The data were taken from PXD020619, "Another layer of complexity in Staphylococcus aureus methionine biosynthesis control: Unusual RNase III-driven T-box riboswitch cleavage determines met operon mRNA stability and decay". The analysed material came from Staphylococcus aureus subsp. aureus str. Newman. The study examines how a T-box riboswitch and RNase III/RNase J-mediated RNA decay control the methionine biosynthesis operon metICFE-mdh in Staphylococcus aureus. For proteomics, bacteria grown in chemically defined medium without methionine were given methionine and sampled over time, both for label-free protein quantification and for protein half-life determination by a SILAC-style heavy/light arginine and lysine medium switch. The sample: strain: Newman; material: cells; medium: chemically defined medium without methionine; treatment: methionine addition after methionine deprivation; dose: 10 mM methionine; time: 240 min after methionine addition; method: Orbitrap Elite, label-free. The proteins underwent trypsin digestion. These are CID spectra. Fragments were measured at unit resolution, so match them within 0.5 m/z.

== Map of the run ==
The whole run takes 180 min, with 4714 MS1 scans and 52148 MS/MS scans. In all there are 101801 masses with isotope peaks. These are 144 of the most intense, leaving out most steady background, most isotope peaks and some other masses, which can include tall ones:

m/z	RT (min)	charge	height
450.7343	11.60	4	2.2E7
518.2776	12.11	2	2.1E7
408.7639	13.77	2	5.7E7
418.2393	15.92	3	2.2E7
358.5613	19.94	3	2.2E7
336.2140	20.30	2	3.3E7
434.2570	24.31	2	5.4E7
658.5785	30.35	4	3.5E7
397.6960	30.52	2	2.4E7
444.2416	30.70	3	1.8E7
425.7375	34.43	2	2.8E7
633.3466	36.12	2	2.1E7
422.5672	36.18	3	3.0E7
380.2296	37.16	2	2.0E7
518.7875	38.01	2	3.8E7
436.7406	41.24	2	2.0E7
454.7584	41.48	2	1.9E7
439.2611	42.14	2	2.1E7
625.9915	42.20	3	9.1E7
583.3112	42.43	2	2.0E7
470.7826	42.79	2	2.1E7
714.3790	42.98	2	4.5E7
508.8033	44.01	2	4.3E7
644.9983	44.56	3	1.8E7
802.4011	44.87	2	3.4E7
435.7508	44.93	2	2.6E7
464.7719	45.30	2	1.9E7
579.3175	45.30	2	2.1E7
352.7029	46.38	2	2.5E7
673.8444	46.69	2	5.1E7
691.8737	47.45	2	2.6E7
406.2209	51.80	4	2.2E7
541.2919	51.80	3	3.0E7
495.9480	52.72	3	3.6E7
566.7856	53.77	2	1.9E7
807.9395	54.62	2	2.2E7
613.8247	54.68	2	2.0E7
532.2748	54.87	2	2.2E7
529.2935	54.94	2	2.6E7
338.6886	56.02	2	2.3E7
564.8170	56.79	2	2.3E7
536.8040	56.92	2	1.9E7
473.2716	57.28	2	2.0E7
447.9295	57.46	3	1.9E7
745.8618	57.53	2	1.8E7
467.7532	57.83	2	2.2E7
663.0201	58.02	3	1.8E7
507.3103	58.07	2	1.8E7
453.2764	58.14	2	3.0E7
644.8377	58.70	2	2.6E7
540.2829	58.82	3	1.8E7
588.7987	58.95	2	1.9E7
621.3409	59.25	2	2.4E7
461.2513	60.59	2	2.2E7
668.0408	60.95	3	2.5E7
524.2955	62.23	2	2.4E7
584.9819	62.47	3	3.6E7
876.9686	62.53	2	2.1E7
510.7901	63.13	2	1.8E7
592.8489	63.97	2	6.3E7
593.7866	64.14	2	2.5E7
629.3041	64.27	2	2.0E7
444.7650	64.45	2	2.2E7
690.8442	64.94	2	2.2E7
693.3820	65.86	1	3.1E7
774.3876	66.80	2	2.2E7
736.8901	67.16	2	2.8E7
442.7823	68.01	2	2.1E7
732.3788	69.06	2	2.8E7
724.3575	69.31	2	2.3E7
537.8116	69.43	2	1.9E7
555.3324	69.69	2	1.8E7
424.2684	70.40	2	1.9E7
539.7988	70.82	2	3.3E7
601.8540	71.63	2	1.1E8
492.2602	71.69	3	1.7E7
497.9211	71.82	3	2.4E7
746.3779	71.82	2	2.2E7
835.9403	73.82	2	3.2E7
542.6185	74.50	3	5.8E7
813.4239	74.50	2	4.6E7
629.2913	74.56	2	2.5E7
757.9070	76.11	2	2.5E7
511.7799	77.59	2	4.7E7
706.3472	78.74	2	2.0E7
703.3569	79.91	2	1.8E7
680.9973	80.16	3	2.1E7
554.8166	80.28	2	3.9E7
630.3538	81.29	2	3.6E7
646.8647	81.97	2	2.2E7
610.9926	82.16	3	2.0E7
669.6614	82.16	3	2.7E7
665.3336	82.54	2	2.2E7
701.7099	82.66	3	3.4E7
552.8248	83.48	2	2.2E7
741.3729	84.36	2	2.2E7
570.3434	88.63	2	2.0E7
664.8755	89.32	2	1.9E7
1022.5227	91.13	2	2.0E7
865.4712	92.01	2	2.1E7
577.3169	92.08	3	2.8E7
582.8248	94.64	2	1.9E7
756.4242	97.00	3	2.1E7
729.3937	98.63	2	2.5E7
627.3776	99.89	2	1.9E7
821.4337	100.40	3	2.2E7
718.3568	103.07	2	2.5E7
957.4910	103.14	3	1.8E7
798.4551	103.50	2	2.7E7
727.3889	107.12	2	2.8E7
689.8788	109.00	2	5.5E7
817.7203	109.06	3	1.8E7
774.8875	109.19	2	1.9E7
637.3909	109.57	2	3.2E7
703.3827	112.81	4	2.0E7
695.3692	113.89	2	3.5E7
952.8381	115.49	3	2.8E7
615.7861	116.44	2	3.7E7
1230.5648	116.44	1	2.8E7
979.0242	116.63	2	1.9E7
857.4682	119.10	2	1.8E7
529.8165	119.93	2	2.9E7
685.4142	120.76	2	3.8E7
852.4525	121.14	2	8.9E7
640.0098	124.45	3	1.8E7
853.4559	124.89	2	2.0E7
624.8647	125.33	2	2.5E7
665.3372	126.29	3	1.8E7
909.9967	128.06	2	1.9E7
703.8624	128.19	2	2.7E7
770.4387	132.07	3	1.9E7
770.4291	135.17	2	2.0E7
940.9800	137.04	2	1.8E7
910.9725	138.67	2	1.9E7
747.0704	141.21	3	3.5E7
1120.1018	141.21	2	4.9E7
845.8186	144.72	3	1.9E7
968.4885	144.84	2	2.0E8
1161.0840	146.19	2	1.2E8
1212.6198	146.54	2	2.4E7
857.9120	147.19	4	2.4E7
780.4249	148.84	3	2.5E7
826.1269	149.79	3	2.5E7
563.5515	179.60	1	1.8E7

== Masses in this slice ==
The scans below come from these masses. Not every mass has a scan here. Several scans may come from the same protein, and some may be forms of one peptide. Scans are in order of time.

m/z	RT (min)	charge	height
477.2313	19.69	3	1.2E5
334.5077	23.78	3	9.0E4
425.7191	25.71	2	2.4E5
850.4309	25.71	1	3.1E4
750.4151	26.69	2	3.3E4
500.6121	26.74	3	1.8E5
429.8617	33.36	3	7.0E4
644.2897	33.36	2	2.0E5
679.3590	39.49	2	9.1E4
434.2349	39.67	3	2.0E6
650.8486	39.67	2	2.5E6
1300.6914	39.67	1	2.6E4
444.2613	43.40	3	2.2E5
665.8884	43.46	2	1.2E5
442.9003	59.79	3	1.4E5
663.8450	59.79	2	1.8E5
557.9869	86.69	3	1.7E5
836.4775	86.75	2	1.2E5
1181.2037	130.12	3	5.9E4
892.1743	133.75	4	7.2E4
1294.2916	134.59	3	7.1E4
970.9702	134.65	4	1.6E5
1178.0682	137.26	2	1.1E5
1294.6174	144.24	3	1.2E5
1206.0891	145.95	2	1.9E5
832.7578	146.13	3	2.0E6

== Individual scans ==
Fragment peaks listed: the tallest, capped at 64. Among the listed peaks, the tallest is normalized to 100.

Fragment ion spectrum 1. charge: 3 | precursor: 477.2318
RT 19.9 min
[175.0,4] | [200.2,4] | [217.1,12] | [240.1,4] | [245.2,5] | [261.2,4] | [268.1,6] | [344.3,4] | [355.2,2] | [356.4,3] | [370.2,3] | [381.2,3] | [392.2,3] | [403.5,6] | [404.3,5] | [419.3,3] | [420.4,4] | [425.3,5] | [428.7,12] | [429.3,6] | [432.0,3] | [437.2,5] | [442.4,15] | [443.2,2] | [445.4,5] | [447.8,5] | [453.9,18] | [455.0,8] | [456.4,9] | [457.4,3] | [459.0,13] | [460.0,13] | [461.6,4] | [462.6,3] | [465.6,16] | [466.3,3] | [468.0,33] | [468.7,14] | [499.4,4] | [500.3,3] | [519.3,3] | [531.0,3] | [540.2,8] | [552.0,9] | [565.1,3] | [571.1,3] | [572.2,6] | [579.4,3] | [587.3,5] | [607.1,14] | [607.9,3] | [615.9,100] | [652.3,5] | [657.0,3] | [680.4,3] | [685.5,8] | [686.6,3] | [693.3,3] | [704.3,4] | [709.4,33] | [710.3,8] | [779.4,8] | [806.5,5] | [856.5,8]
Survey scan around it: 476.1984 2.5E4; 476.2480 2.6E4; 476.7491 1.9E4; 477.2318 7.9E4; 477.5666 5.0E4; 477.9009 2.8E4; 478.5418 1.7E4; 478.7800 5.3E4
Annotated peaks: {"y11^2+": 615.9, "y12^3+": 453.9, "y7^2+": 465.6, "y11-H2O^2+ or y11-NH3^2+": 607.1, "y9^2+": 552.0, "y4": 540.2, "y3": 425.3, "y10^2+": 587.3, "b2": 200.2, "y1": 175.0}
Leading candidate: AKGAGDENFDHLR
Match confidence: 0.99
Protein: Probable transcriptional regulatory protein NWMN_0638 (NWMN_0638, A6QEX8)

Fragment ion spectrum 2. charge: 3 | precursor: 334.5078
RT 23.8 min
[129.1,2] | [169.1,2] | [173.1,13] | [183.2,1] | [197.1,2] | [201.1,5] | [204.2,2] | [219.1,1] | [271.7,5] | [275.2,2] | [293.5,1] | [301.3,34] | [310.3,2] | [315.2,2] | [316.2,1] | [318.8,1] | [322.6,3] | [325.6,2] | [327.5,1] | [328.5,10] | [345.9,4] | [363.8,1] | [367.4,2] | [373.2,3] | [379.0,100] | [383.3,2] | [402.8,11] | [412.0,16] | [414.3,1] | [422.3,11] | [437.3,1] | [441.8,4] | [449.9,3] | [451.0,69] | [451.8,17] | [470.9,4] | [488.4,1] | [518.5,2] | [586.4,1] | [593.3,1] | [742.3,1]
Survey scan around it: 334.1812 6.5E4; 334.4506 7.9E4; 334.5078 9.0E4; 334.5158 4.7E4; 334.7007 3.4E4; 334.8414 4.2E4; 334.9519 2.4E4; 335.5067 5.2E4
Annotated peaks: {"y6^2+": 379.0, "y8^2+": 451.0, "y8^3+ or y5-H2O^2+": 301.3, "y7^2+": 422.3, "precursor-H2O^3+": 328.5, "y8-H2O^2+": 441.8, "y3": 373.2, "y5^2+": 310.3}
Leading candidate: TGSHMDLIK
Match confidence: 0.99
Protein: Probable malate:quinone oxidoreductase 1 (mqo1, P65421)

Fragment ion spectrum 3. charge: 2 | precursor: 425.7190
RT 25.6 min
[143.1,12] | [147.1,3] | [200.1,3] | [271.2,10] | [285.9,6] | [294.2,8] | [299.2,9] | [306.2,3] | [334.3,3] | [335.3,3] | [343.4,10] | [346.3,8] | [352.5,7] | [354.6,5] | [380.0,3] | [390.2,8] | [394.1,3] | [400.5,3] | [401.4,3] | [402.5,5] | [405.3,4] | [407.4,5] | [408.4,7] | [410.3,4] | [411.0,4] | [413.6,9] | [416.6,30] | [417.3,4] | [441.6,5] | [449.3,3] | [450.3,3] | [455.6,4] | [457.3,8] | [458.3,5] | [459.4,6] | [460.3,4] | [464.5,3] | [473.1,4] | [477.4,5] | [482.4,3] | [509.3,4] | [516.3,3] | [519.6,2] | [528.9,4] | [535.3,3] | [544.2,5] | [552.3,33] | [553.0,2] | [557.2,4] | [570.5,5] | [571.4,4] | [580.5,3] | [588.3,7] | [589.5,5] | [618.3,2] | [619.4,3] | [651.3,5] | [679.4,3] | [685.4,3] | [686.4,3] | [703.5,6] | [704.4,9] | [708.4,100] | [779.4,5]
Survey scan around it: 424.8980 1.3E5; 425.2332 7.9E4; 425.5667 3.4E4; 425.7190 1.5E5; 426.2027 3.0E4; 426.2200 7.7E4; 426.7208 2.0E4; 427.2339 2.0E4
Annotated peaks: {"y6": 708.4, "y4": 552.3, "precursor-H2O^2+": 416.6, "b2": 143.1, "a4": 271.2, "b4": 299.2, "b7": 704.4, "y2": 294.2, "y5": 651.3, "y7": 779.4, "y3-H2O": 405.3, "b6": 557.2, "b5-H2O": 410.3, "b3": 200.1, "y1": 147.1}
Leading candidate: AAGVEEFK
Match confidence: 0.99
Protein: Probable transcriptional regulatory protein NWMN_0638 (NWMN_0638, A6QEX8)

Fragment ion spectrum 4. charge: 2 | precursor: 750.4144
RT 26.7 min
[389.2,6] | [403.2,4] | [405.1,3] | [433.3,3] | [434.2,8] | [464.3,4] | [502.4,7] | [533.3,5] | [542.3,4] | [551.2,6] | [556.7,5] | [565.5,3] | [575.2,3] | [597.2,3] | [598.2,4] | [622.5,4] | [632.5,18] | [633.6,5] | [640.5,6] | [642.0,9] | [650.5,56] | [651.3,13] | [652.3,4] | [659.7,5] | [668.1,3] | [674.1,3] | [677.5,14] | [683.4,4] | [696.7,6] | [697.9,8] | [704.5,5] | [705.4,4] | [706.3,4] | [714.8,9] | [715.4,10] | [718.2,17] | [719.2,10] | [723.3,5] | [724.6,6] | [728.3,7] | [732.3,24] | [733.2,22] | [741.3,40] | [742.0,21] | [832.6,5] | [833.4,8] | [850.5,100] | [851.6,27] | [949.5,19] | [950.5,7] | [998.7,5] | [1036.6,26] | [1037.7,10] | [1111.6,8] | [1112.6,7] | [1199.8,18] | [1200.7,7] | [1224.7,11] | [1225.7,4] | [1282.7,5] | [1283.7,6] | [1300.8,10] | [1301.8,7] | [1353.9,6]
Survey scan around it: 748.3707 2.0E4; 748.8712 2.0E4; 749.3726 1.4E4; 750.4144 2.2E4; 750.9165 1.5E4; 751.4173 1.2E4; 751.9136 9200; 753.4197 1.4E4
Annotated peaks: {"y7": 850.5, "b6 or y11^2+": 650.5, "precursor-H2O^2+": 741.3, "y7 iso1": 851.6, "y9": 1036.6, "y8": 949.5, "b6-H2O": 632.5, "y10": 1199.8, "b12^2+": 677.5, "b11": 1224.7, "y11": 1300.8, "y9 iso1": 1037.7, "y12^2+": 714.8, "y11-H2O^2+": 642.0, "b10": 1111.6, "y10 iso1": 1200.7, "y11 iso1": 1301.8, "b10 iso1": 1112.6, "y8 iso1": 950.5, "y4": 502.4, "y11-NH3": 1283.7, "y3": 389.2, "b5": 551.2, "b12": 1353.9, "b9": 998.7, "b6-H2O iso1": 633.6, "b5-H2O": 533.3, "y11-H2O": 1282.7, "y7-H2O": 832.6, "b11 iso1": 1225.7, "b4": 464.3}
Leading candidate: AKTYSVPNHIIEK
Match confidence: 0.99
Protein: Probable transcriptional regulatory protein NWMN_0638 (NWMN_0638, A6QEX8)

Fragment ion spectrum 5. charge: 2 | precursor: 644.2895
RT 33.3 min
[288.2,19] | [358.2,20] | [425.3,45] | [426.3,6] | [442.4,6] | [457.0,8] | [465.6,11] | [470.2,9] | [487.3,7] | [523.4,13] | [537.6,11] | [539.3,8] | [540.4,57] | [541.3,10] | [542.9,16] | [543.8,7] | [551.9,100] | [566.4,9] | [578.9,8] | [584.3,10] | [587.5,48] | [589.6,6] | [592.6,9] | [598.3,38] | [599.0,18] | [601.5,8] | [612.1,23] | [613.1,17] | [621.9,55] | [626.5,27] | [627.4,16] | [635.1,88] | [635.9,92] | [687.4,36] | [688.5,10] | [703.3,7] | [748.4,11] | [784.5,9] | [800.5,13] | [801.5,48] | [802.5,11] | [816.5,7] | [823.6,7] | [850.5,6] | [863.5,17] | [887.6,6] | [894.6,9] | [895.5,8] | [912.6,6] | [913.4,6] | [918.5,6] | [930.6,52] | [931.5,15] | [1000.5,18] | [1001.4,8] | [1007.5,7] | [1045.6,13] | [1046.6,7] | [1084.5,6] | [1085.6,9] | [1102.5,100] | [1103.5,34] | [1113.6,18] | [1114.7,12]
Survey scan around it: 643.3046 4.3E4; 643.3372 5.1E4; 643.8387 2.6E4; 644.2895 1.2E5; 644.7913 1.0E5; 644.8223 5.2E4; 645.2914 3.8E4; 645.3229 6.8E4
Compared with scan 1, this peptide measures about 142.11 Da lighter. Shared peaks include that scan's y3, y4, y9^2+ and y10^2+.
Annotated peaks: {"y9^2+": 551.9, "y9": 1102.5, "precursor-H2O^2+": 635.1, "y4": 540.4, "y7": 930.6, "y6": 801.5, "y10^2+": 587.5, "y3": 425.3, "y5": 687.4, "y9 iso1": 1103.5, "b4": 358.2, "y2": 288.2, "b9": 1000.5, "b10": 1113.6, "b8": 863.5, "y7 iso1": 931.5, "y8": 1045.6, "y4-NH3 or y8^2+": 523.4, "b10 iso1": 1114.7, "b7": 748.4, "y6 iso1": 802.5, "b6-NH3": 584.3, "y5 iso1": 688.5, "y4 iso1": 541.3, "y6-NH3": 784.5, "y9-NH3 or a10": 1085.6, "b9 iso1": 1001.4, "y8 iso1": 1046.6, "b5": 487.3, "y7-NH3": 913.4, "y7-H2O": 912.6, "y3 iso1": 426.3, "y9-H2O": 1084.5}
Leading candidate: [Carbamidomethyl]-GAGDENFDHLR
Match confidence: 0.90
Protein: Probable transcriptional regulatory protein NWMN_0638 (NWMN_0638, A6QEX8)

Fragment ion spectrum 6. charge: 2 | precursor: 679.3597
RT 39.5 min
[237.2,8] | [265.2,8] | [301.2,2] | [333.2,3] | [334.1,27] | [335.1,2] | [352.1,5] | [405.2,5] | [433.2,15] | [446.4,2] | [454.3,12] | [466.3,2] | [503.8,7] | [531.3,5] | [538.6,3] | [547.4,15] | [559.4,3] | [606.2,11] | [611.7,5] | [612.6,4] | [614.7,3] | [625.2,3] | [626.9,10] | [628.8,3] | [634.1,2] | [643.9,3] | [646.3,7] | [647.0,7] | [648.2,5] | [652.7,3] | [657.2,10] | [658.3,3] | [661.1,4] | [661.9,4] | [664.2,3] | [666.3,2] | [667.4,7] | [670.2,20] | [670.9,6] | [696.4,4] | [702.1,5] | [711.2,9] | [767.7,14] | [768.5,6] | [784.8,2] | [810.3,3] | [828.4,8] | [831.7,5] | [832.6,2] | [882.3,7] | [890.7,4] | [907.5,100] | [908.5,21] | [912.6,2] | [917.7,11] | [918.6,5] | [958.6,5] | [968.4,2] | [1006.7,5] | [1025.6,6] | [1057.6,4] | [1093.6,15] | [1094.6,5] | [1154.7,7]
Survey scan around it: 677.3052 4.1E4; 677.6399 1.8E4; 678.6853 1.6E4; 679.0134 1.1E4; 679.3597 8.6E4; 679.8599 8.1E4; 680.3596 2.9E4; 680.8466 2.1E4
Annotated peaks: {"y7": 907.5, "b3-H2O": 334.1, "y7 iso1": 908.5, "precursor-H2O^2+": 670.2, "y9^2+": 547.4, "b4-H2O": 433.2, "y9": 1093.6, "y7^2+": 454.3, "b10^2+": 606.2, "b2": 265.2, "a2": 237.2, "b9": 1025.6, "y8": 1006.7, "y9 iso1": 1094.6, "b3": 352.1, "y5": 696.4, "y4": 559.4, "y6": 810.3, "y2": 333.2, "b8": 912.6, "y3": 446.4}
Leading candidate: TYSVPNHIIE[Carbamidomethyl]K
Match confidence: 0.50
Other possibilities: TYSVPNHIIEK[Carbamidomethyl] [0.20]
Protein: Probable transcriptional regulatory protein NWMN_0638 (NWMN_0638, A6QEX8), if the peptide is right

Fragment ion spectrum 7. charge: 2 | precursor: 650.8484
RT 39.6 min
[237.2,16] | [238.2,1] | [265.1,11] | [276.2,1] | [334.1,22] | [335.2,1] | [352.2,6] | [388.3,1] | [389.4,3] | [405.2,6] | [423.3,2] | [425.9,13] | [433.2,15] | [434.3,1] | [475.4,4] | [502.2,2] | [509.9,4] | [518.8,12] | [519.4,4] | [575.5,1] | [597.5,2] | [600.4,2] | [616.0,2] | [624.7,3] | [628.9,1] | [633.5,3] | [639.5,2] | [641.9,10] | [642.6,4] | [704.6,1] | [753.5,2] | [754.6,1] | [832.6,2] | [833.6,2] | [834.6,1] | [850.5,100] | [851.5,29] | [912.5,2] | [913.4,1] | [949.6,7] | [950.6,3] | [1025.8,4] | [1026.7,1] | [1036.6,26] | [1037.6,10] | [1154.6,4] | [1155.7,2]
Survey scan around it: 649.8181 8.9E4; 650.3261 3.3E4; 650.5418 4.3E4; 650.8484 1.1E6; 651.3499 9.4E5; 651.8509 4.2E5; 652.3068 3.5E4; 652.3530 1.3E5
Compared with scan 4, the neutral mass is about 199.13 Da lighter. Recurring here: scan 4's y3, y7, y8 and y9. Moved by the same mass: scan 4's b4 to 265.1 (b2 here), b5 to 352.2 (b3 here), b10 to 912.5 (b8 here), b11 to 1025.8 (b9 here), b12 to 1154.6 (b10 here).
Annotated peaks: {"y7": 850.5, "y7 iso1": 851.5, "y9": 1036.6, "b3-H2O": 334.1, "a2": 237.2, "b4-H2O": 433.2, "y7^2+": 425.9, "y9^2+": 518.8, "b2": 265.1, "y9 iso1": 1037.6, "precursor-H2O^2+": 641.9, "y8": 949.6, "b3": 352.2, "y8^2+": 475.4, "b9": 1025.8, "b10": 1154.6, "y9-H2O^2+": 509.9, "y3": 389.4, "y8 iso1": 950.6, "y6": 753.5, "y5": 639.5, "b8": 912.5, "y7-H2O": 832.6, "b10 iso1": 1155.7, "b4-H2O iso1": 434.3, "b8 iso1": 913.4, "b9 iso1": 1026.7, "y2": 276.2, "y6 iso1": 754.6}
Leading candidate: TYSVPNHIIEK
Match confidence: 0.99
Protein: Probable transcriptional regulatory protein NWMN_0638 (NWMN_0638, A6QEX8)

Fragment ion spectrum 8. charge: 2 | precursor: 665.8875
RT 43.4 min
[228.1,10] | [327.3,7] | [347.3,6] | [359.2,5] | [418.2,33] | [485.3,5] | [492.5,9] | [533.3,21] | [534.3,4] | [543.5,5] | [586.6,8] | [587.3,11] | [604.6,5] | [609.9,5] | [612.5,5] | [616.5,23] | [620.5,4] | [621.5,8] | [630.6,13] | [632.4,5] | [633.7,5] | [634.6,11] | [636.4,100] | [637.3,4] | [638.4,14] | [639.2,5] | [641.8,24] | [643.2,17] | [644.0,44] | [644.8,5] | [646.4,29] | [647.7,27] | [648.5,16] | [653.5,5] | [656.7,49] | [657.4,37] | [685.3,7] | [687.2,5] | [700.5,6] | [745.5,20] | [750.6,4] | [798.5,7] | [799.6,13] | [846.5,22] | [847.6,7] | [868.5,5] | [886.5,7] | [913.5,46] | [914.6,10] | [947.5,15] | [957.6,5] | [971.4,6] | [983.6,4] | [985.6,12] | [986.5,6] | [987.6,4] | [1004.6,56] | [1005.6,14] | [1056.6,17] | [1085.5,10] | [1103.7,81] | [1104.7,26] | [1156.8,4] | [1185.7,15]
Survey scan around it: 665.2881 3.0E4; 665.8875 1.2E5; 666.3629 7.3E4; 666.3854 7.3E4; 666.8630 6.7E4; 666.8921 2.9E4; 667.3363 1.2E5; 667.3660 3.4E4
Annotated peaks: {"y11": 1103.7, "y10": 1004.6, "precursor-H2O^2+": 656.7, "b9": 913.5, "y4": 418.2, "y6": 646.4, "y11 iso1": 1104.7, "y12^2+": 616.5, "y8": 846.5, "y5": 533.3, "y7": 745.5, "y9": 947.5, "y10 iso1": 1005.6, "b2": 228.1, "b9 iso1": 914.6, "y11-H2O": 1085.5, "b7": 685.3, "b3": 327.3, "b8": 798.5, "y8 iso1": 847.6, "b5": 485.3, "b12": 1156.8, "y5 iso1": 534.3}
Leading candidate: VKVGTTVLDGSVR
Match confidence: 0.99
Protein: ATP synthase subunit delta (atpH, A6QIV0)

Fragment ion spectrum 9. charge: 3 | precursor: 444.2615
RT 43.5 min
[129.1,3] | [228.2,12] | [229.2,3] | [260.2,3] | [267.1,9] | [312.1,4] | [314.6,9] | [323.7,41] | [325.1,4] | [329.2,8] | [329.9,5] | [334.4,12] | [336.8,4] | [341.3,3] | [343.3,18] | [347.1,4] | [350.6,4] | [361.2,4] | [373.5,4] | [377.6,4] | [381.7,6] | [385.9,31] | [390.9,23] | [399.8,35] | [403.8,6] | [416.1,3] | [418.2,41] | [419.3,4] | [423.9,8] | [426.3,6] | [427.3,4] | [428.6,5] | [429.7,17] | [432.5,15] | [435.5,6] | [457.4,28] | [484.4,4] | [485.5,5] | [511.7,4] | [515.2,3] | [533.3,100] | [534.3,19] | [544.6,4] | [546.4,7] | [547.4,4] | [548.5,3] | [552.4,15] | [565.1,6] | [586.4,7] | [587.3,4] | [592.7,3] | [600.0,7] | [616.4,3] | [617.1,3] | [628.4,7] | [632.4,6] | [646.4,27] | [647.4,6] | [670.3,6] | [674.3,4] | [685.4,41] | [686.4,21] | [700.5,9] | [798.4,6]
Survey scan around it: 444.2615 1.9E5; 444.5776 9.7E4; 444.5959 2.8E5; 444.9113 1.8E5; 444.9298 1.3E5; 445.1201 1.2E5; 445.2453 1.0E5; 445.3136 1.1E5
Same neutral mass as scan 8, in a different charge state and at about the same time. Shared peaks include that scan's b2, b5, b7, b8, y4, y5, y6 and y12^2+.
Annotated peaks: {"y5": 533.3, "y4": 418.2, "b7": 685.4, "y6^2+": 323.7, "b8^2+": 399.8, "b9^2+": 457.4, "y6": 646.4, "b8-H2O^2+": 390.9, "b7 iso1": 686.4, "y5 iso1": 534.3, "b7^2+ or y3-H2O": 343.3, "y11^2+": 552.4, "b7-H2O^2+": 334.4, "b2": 228.2, "y5^2+": 267.1, "y8^2+": 423.9, "b6": 586.4, "y6 iso1": 647.4, "b8": 798.4, "b5": 485.5, "y4 iso1": 419.3, "y3": 361.2, "y12^2+": 616.4}
Leading candidate: VKVGTTVLDGSVR
Match confidence: 0.99
Protein: ATP synthase subunit delta (atpH, A6QIV0)

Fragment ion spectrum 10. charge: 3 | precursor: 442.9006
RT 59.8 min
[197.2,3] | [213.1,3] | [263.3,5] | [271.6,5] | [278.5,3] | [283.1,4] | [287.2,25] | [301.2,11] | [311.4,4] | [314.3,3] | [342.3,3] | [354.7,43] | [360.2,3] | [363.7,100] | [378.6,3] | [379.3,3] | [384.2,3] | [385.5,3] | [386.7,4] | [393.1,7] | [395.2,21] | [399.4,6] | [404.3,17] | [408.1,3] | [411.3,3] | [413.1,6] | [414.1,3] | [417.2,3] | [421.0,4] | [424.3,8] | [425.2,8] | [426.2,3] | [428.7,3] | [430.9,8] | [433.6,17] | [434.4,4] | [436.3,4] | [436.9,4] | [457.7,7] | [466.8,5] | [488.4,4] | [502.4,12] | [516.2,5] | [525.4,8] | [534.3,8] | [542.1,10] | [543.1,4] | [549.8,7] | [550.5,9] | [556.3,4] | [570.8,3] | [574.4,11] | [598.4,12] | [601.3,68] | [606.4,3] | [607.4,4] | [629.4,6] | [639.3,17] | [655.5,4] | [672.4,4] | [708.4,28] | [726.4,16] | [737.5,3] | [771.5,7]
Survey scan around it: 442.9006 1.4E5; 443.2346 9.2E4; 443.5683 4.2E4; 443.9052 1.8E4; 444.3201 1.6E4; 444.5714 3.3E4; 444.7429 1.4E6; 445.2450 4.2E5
Annotated peaks: {"y6^2+": 363.7, "b5": 601.3, "y6-H2O^2+": 354.7, "y6-H2O": 708.4, "y3": 395.2, "y7-H2O^2+": 404.3, "y6": 726.4, "b4": 502.4, "y10-H2O^2+": 598.4, "b5^2+": 301.2, "y4": 542.1, "y5": 629.4, "y4 iso1": 543.1}
Leading candidate: IKEMVPSFGYR
Match confidence: 0.99
Protein: Probable malate:quinone oxidoreductase 1 (mqo1, P65421)

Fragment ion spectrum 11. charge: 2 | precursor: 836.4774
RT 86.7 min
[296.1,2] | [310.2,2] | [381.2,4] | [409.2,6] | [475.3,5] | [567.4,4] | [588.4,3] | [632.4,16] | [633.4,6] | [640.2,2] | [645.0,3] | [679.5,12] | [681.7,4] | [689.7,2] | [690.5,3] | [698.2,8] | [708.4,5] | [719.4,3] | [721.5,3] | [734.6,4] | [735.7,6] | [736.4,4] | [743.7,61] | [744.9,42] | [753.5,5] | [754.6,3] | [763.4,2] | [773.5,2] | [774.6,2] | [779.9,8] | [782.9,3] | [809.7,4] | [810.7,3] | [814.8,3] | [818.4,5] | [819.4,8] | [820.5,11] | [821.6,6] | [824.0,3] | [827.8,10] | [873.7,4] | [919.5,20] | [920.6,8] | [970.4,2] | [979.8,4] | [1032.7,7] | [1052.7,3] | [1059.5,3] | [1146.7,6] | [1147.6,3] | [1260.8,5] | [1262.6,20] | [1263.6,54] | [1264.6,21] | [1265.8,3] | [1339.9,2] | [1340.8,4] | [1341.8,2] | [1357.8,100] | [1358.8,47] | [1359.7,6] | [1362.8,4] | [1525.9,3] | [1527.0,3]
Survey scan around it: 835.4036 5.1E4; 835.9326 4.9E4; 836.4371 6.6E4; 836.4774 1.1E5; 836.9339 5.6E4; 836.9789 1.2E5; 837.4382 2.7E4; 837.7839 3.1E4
Annotated peaks: {"y13": 1357.8, "y14^2+": 743.7, "y13 iso1": 1358.8, "y9": 919.5, "y13^2+": 679.5, "y8": 820.5, "precursor-H2O^2+": 827.8, "y9 iso1": 920.6, "y10": 1032.7, "y11": 1146.7, "y8 iso1": 821.6, "y12": 1260.8, "b7": 753.5, "y5": 475.3, "b7-NH3": 736.4, "y13-NH3": 1340.8, "y6": 588.4, "y11 iso1": 1147.6, "b15 iso1": 1527.0, "y7": 719.4, "b15": 1525.9, "b7 iso1": 754.6, "y13-NH3 iso1": 1341.8, "y13-H2O": 1339.9, "b6": 640.2}
Leading candidate: SVKPNNIVTMLSAGIK
Match confidence: 0.99
Protein: Probable malate:quinone oxidoreductase 1 (mqo1, P65421)

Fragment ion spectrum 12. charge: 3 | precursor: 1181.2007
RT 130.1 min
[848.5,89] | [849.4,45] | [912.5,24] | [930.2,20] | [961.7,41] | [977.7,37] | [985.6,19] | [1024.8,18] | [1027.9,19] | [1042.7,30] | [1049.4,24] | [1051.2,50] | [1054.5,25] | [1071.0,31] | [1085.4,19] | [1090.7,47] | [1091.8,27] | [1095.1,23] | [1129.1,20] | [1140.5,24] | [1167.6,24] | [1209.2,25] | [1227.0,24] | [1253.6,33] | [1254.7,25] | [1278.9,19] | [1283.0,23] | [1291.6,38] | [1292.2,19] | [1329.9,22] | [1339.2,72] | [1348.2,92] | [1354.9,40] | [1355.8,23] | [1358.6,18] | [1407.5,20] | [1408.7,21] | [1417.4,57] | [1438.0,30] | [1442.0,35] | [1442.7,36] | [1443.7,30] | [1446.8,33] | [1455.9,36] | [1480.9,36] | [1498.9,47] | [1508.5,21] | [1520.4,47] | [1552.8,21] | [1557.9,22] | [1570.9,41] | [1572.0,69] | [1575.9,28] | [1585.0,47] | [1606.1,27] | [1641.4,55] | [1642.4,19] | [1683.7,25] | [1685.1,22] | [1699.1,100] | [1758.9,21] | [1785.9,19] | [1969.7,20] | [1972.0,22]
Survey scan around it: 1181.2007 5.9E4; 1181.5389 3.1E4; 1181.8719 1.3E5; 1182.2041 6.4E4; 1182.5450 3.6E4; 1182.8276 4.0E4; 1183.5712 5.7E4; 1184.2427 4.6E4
Annotated peaks: {"y7": 848.5, "b18^2+": 1051.2, "y9": 1090.7, "y7 iso1": 849.4, "y8": 961.7, "y13": 1570.9, "y11": 1354.9, "y12": 1442.0, "y10": 1253.6, "y9 iso1": 1091.8, "y10 iso1": 1254.7, "y14": 1683.7, "y11 iso1": 1355.8, "b17": 1972.0, "y13-H2O": 1552.8, "b16^2+": 930.2}
Leading candidate: AFQSLYN[Deamidated]GHYNQDFATIESTYELSQEELDK
Match confidence: 0.55
Other possibilities: AFQSLYNGHYN[Deamidated]QDFATIESTYELSQEELDK [0.15]; AFQ[Deamidated]SLYNGHYNQDFATIESTYELSQEELDK [0.05]; AFQSLYNGHYNQ[Deamidated]DFATIESTYELSQEELDK [0.05]
Protein: ATP synthase subunit delta (atpH, A6QIV0)

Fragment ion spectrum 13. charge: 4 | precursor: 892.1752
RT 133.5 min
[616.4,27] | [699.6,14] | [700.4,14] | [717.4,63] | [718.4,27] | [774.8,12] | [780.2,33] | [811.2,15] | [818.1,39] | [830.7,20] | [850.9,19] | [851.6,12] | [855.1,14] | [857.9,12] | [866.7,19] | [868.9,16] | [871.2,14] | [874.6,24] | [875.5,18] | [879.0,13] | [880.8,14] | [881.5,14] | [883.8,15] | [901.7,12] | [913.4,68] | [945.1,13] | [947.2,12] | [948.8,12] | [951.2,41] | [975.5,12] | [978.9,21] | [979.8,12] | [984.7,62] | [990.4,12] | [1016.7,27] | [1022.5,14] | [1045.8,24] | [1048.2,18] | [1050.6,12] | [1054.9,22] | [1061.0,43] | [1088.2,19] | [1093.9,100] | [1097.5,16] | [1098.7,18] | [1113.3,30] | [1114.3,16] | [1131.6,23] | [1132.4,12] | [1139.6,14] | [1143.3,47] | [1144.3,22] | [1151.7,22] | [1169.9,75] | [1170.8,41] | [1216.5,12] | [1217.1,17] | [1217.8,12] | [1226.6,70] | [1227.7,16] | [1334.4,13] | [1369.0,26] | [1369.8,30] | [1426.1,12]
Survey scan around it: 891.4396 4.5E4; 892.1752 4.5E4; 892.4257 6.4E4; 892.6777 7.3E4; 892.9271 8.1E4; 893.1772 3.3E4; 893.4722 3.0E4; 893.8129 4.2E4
Annotated peaks: {"b22^2+": 1169.9, "b23^2+": 1226.6, "y6": 717.4, "b23^3+": 818.1, "b22^3+": 780.2, "b21^2+": 1113.3, "y5": 616.4, "y6 iso1": 718.4, "b26^2+": 1369.0, "b16-H2O^2+": 874.6, "y7": 830.7, "b15^2+": 855.1, "y6-NH3": 700.4, "b18^2+": 975.5}
Leading candidate: GAGDENFDHLRYEGFGPSGSMLIVDALTNNVNR
Match confidence: 0.99
Protein: Probable transcriptional regulatory protein NWMN_0638 (NWMN_0638, A6QEX8)

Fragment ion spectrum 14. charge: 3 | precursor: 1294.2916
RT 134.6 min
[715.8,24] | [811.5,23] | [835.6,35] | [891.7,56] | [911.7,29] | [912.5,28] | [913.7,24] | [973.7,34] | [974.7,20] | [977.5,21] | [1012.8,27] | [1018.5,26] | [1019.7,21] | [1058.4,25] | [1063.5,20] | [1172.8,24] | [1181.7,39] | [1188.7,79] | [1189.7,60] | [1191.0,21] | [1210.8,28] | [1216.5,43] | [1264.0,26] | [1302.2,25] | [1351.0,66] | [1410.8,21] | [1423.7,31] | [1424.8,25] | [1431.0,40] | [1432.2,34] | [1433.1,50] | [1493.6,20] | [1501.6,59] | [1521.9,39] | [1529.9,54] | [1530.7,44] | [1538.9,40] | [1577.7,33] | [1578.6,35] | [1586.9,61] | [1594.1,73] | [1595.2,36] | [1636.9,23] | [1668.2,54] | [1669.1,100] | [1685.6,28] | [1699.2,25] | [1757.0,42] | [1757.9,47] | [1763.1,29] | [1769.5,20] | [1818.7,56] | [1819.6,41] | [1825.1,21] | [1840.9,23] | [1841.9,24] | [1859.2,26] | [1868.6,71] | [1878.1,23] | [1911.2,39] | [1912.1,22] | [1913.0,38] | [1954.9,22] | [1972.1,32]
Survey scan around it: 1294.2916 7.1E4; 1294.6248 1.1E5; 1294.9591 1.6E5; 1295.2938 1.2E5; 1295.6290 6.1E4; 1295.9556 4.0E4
Annotated peaks: {"y10": 1188.7, "y13": 1594.1, "y23^2+": 1351.0, "y10 iso1": 1189.7, "y15^2+": 891.7, "b31^2+": 1818.7, "y28^2+": 1668.2, "b15 iso1": 1757.9, "b15": 1757.0, "b13": 1538.9, "y12": 1431.0, "y16": 1911.2, "b10": 1181.7, "y13 iso1": 1595.2, "y8": 973.7, "b12": 1423.7, "y17^2+": 1012.8, "b9": 1018.5, "b32-H2O^2+": 1859.2, "b12 iso1": 1424.8, "y6": 715.8, "y16 iso1": 1912.1, "b9 iso1": 1019.7, "y8 iso1": 974.7, "y18^2+": 1063.5}
Leading candidate: AFQSLYNGHYNQDFATIESTYELSQEELDKIVK
Match confidence: 0.99
Protein: ATP synthase subunit delta (atpH, A6QIV0)

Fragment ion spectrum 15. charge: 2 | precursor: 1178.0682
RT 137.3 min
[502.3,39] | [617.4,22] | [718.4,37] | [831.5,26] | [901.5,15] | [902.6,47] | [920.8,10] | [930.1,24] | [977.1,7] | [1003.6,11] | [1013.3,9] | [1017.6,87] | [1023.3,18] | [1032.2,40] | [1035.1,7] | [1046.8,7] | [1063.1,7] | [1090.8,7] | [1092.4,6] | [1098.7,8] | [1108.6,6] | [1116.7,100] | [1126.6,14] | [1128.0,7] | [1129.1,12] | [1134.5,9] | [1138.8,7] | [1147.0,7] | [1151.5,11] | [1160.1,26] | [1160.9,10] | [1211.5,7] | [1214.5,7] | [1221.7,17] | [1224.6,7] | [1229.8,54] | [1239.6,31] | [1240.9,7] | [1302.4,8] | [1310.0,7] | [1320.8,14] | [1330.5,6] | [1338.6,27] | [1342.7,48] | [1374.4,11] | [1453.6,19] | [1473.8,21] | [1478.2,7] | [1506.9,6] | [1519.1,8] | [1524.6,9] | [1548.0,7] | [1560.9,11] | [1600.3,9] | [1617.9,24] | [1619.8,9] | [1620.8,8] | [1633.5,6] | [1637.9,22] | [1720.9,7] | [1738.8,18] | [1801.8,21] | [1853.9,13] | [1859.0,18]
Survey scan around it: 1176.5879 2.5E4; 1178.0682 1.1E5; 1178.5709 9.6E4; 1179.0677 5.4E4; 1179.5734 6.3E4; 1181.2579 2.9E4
Annotated peaks: {"y10": 1116.7, "y9": 1017.6, "y11": 1229.8, "y12": 1342.7, "y8": 902.6, "y20^2+": 1032.2, "y4": 502.3, "y6": 718.4, "b12": 1239.6, "b13": 1338.6, "y7": 831.5, "y15": 1617.9, "y18^2+": 930.1, "y5": 617.4, "b16": 1637.9, "y17": 1801.8, "y13": 1473.8, "b14": 1453.6, "y20-H2O^2+": 1023.3, "b17": 1738.8, "y18": 1859.0, "b12-H2O": 1221.7, "y17^2+": 901.5, "b11": 1126.6, "b18": 1853.9, "y14": 1560.9, "y19^2+": 1003.6, "b15": 1524.6, "b16-H2O": 1619.8, "b16-H2O iso1": 1620.8, "b17-H2O": 1720.9, "b15-H2O": 1506.9, "b11-H2O": 1108.6}
Leading candidate: YEGFGPSGSMLIVDALTN[Deamidated]NVNR
Match confidence: 0.70
Other possibilities: YEGFGPSGSMLIVDALTNNVN[Deamidated]R [0.15]; YEGFGPSGSMLIVDALTNN[Deamidated]VNR [0.10]
Protein: Probable transcriptional regulatory protein NWMN_0638 (NWMN_0638, A6QEX8)

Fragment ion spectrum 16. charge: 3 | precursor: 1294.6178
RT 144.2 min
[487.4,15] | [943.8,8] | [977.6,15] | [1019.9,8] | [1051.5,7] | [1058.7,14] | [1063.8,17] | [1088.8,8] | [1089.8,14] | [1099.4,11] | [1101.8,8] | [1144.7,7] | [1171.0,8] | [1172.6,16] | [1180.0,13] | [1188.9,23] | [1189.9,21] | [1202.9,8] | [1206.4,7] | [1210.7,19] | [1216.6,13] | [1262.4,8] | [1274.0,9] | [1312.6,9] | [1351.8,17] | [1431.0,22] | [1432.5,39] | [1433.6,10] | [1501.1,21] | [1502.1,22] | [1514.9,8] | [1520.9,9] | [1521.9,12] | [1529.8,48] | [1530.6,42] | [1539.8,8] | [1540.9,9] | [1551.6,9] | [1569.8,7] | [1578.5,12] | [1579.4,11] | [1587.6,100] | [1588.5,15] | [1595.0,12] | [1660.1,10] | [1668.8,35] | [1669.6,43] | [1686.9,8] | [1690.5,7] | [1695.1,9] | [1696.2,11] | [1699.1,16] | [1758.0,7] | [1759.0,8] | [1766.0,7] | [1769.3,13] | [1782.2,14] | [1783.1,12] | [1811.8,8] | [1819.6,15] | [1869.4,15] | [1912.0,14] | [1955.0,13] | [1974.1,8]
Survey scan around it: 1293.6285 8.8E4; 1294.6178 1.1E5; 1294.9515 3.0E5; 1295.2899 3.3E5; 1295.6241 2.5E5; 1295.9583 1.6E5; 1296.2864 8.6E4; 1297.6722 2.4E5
Annotated peaks: {"y26^2+": 1529.8, "y24^2+": 1432.5, "y25^2+": 1501.1, "y18^2+": 1063.8, "y20^2+ or y10-NH3": 1172.6, "y4": 487.4, "y16": 1912.0, "y13": 1595.0, "y19^2+": 1099.4, "y14": 1696.2, "y15-NH3": 1766.0, "b20^2+": 1144.7}
Leading candidate: AFQSLYNGHYNQDFATIESTYELSQ[Deamidated]EELDKIVK
Match confidence: 0.45
Other possibilities: AFQSLYNGHYN[Deamidated]QDFATIESTYELSQEELDKIVK [0.05]
Protein: ATP synthase subunit delta (atpH, A6QIV0), if the peptide is right

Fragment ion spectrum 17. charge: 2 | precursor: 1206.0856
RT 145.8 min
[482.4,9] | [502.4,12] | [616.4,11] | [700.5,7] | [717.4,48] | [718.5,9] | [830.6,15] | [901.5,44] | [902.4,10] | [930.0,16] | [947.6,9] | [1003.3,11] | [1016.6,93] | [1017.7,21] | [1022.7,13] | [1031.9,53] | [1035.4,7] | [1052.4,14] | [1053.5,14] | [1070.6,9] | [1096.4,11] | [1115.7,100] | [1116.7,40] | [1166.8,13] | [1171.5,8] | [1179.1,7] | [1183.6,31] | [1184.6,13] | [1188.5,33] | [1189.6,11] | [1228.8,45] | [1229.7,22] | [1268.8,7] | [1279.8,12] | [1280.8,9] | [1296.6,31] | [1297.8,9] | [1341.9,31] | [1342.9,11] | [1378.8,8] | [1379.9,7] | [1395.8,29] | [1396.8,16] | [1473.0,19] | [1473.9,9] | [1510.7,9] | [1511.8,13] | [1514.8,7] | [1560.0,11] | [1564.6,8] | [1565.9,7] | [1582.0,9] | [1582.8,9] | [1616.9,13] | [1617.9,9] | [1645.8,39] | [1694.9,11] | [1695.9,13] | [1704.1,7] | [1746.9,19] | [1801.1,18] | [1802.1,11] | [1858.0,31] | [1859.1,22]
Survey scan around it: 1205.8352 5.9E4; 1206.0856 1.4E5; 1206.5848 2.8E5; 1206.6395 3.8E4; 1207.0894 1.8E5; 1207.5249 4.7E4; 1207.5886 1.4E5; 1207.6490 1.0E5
Annotated peaks: {"y10": 1115.7, "y9": 1016.6, "y20^2+": 1031.9, "y6": 717.4, "y11": 1228.8, "y8": 901.5, "y10 iso1": 1116.7, "b12": 1296.6, "b11": 1183.6, "y12": 1341.9, "y18": 1858.0, "b13": 1395.8, "y11 iso1": 1229.7, "y18 iso1": 1859.1, "y9 iso1": 1017.7, "y13": 1473.0, "y17": 1801.1, "b13 iso1": 1396.8, "y18^2+": 930.0, "y7": 830.6, "b10-H2O": 1052.4, "b16 iso1": 1695.9, "y20-H2O^2+": 1022.7, "y15": 1616.9, "b11 iso1": 1184.6, "y4": 502.4, "b16": 1694.9, "y14": 1560.0, "y19^2+": 1003.3, "y17 iso1": 1802.1, "y21^2+": 1096.4, "y5": 616.4, "y12 iso1": 1342.9, "y8 iso1": 902.4, "y15 iso1": 1617.9, "b15": 1582.0, "b12 iso1": 1297.8, "y6 iso1": 718.5, "b14": 1510.7, "b10": 1070.6, "y13 iso1": 1473.9, "b15 iso1": 1582.8, "a12": 1268.8, "y16": 1704.1, "y6-NH3": 700.5}
Leading candidate: [Carbamidomethyl]-YEGFGPSGSMLIVDALTNNVNR
Match confidence: 0.35
Other possibilities: YE[Carbamidomethyl]GFGPSGSMLIVDALTNNVNR [0.30]
Protein: Probable transcriptional regulatory protein NWMN_0638 (NWMN_0638, A6QEX8), if the peptide is right

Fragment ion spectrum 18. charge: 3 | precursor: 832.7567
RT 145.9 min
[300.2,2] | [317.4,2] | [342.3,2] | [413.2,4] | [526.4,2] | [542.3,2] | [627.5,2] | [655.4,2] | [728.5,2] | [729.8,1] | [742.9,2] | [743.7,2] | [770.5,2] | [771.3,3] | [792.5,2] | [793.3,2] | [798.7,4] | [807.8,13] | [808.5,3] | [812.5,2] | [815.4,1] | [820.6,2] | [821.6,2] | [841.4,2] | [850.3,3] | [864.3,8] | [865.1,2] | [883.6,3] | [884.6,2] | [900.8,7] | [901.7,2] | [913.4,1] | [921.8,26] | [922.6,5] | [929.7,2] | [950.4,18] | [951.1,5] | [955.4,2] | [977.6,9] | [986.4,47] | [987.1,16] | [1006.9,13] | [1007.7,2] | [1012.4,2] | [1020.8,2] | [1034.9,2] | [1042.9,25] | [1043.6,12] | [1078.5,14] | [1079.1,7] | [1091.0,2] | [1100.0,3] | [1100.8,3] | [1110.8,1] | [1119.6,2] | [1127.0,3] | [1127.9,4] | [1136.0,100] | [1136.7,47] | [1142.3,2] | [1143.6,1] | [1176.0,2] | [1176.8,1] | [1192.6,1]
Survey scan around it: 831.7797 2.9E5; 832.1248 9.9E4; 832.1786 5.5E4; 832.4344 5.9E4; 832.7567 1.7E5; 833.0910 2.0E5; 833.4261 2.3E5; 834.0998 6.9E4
Annotated peaks: {"y19^2+": 1136.0, "y16^2+": 986.4, "y15^2+": 921.8, "y17^2+": 1042.9, "y18^2+": 1078.5, "y13^2+": 807.8, "b4": 413.2, "b8": 883.6, "b7": 770.5, "y12^2+": 742.9, "b3": 342.3, "b6": 655.4}
Leading candidate: LIDALEDLEDVQNVFH[Carbamidomethyl]NVDLK
Match confidence: 0.45
Other possibilities: LIDALEDLEDVQNVFHNVD[Carbamidomethyl]LK [0.10]; LIDALEDLEDVQNVFHNVDLK[Carbamidomethyl] [0.05]
Protein: Probable transcriptional regulatory protein NWMN_0638 (NWMN_0638, A6QEX8), if the peptide is right

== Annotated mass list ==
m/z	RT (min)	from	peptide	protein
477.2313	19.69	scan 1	AKGAGDENFDHLR	NWMN_0638
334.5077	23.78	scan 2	TGSHMDLIK	mqo1
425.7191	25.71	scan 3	AAGVEEFK	NWMN_0638
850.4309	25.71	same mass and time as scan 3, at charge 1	AAGVEEFK	NWMN_0638
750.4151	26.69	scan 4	AKTYSVPNHIIEK	NWMN_0638
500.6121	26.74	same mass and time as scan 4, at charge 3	AKTYSVPNHIIEK	NWMN_0638
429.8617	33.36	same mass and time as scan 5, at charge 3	[Carbamidomethyl]-GAGDENFDHLR	NWMN_0638
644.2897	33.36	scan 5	[Carbamidomethyl]-GAGDENFDHLR	NWMN_0638
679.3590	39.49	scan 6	TYSVPNHIIE[Carbamidomethyl]K (uncertain)	NWMN_0638, if the peptide is right
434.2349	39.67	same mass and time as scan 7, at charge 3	TYSVPNHIIEK	NWMN_0638
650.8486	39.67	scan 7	TYSVPNHIIEK	NWMN_0638
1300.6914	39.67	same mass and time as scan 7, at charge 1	TYSVPNHIIEK	NWMN_0638
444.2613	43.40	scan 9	VKVGTTVLDGSVR	atpH
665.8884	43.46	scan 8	VKVGTTVLDGSVR	atpH
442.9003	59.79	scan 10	IKEMVPSFGYR	mqo1
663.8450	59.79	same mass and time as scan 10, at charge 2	IKEMVPSFGYR	mqo1
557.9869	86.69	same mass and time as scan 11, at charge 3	SVKPNNIVTMLSAGIK	mqo1
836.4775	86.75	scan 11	SVKPNNIVTMLSAGIK	mqo1
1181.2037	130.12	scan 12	AFQSLYN[Deamidated]GHYNQDFATIESTYELSQEELDK (site uncertain)	atpH
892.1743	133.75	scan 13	GAGDENFDHLRYEGFGPSGSMLIVDALTNNVNR	NWMN_0638
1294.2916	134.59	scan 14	AFQSLYNGHYNQDFATIESTYELSQEELDKIVK	atpH
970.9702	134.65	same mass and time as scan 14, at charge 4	AFQSLYNGHYNQDFATIESTYELSQEELDKIVK	atpH
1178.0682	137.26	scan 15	YEGFGPSGSMLIVDALTN[Deamidated]NVNR (site uncertain)	NWMN_0638
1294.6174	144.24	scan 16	AFQSLYNGHYNQDFATIESTYELSQ[Deamidated]EELDKIVK (only a guess)	atpH, if the peptide is right
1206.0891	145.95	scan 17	[Carbamidomethyl]-YEGFGPSGSMLIVDALTNNVNR (only a guess)	NWMN_0638, if the peptide is right
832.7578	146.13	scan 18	LIDALEDLEDVQNVFH[Carbamidomethyl]NVDLK (only a guess)	NWMN_0638, if the peptide is right

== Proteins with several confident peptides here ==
- Scans 1, 3, 4, 5, 7, 13 and 15: 7 peptides of Probable transcriptional regulatory protein NWMN_0638 (NWMN_0638, A6QEX8). These scans cover residues 54-66, 71-105 and 186-193 of its 238 residues. Scans 6, 17 and 18 may belong here too.
- Scans 2, 10 and 11: 3 peptides of Probable malate:quinone oxidoreductase 1 (mqo1, P65421). These scans cover residues 329-353 and 460-470 of its 492 residues.
- Scans 8, 9, 12 and 14: 3 peptides of ATP synthase subunit delta (atpH, A6QIV0). These scans cover residues 94-126 and 153-165 of its 179 residues. Scan 16 may belong here too.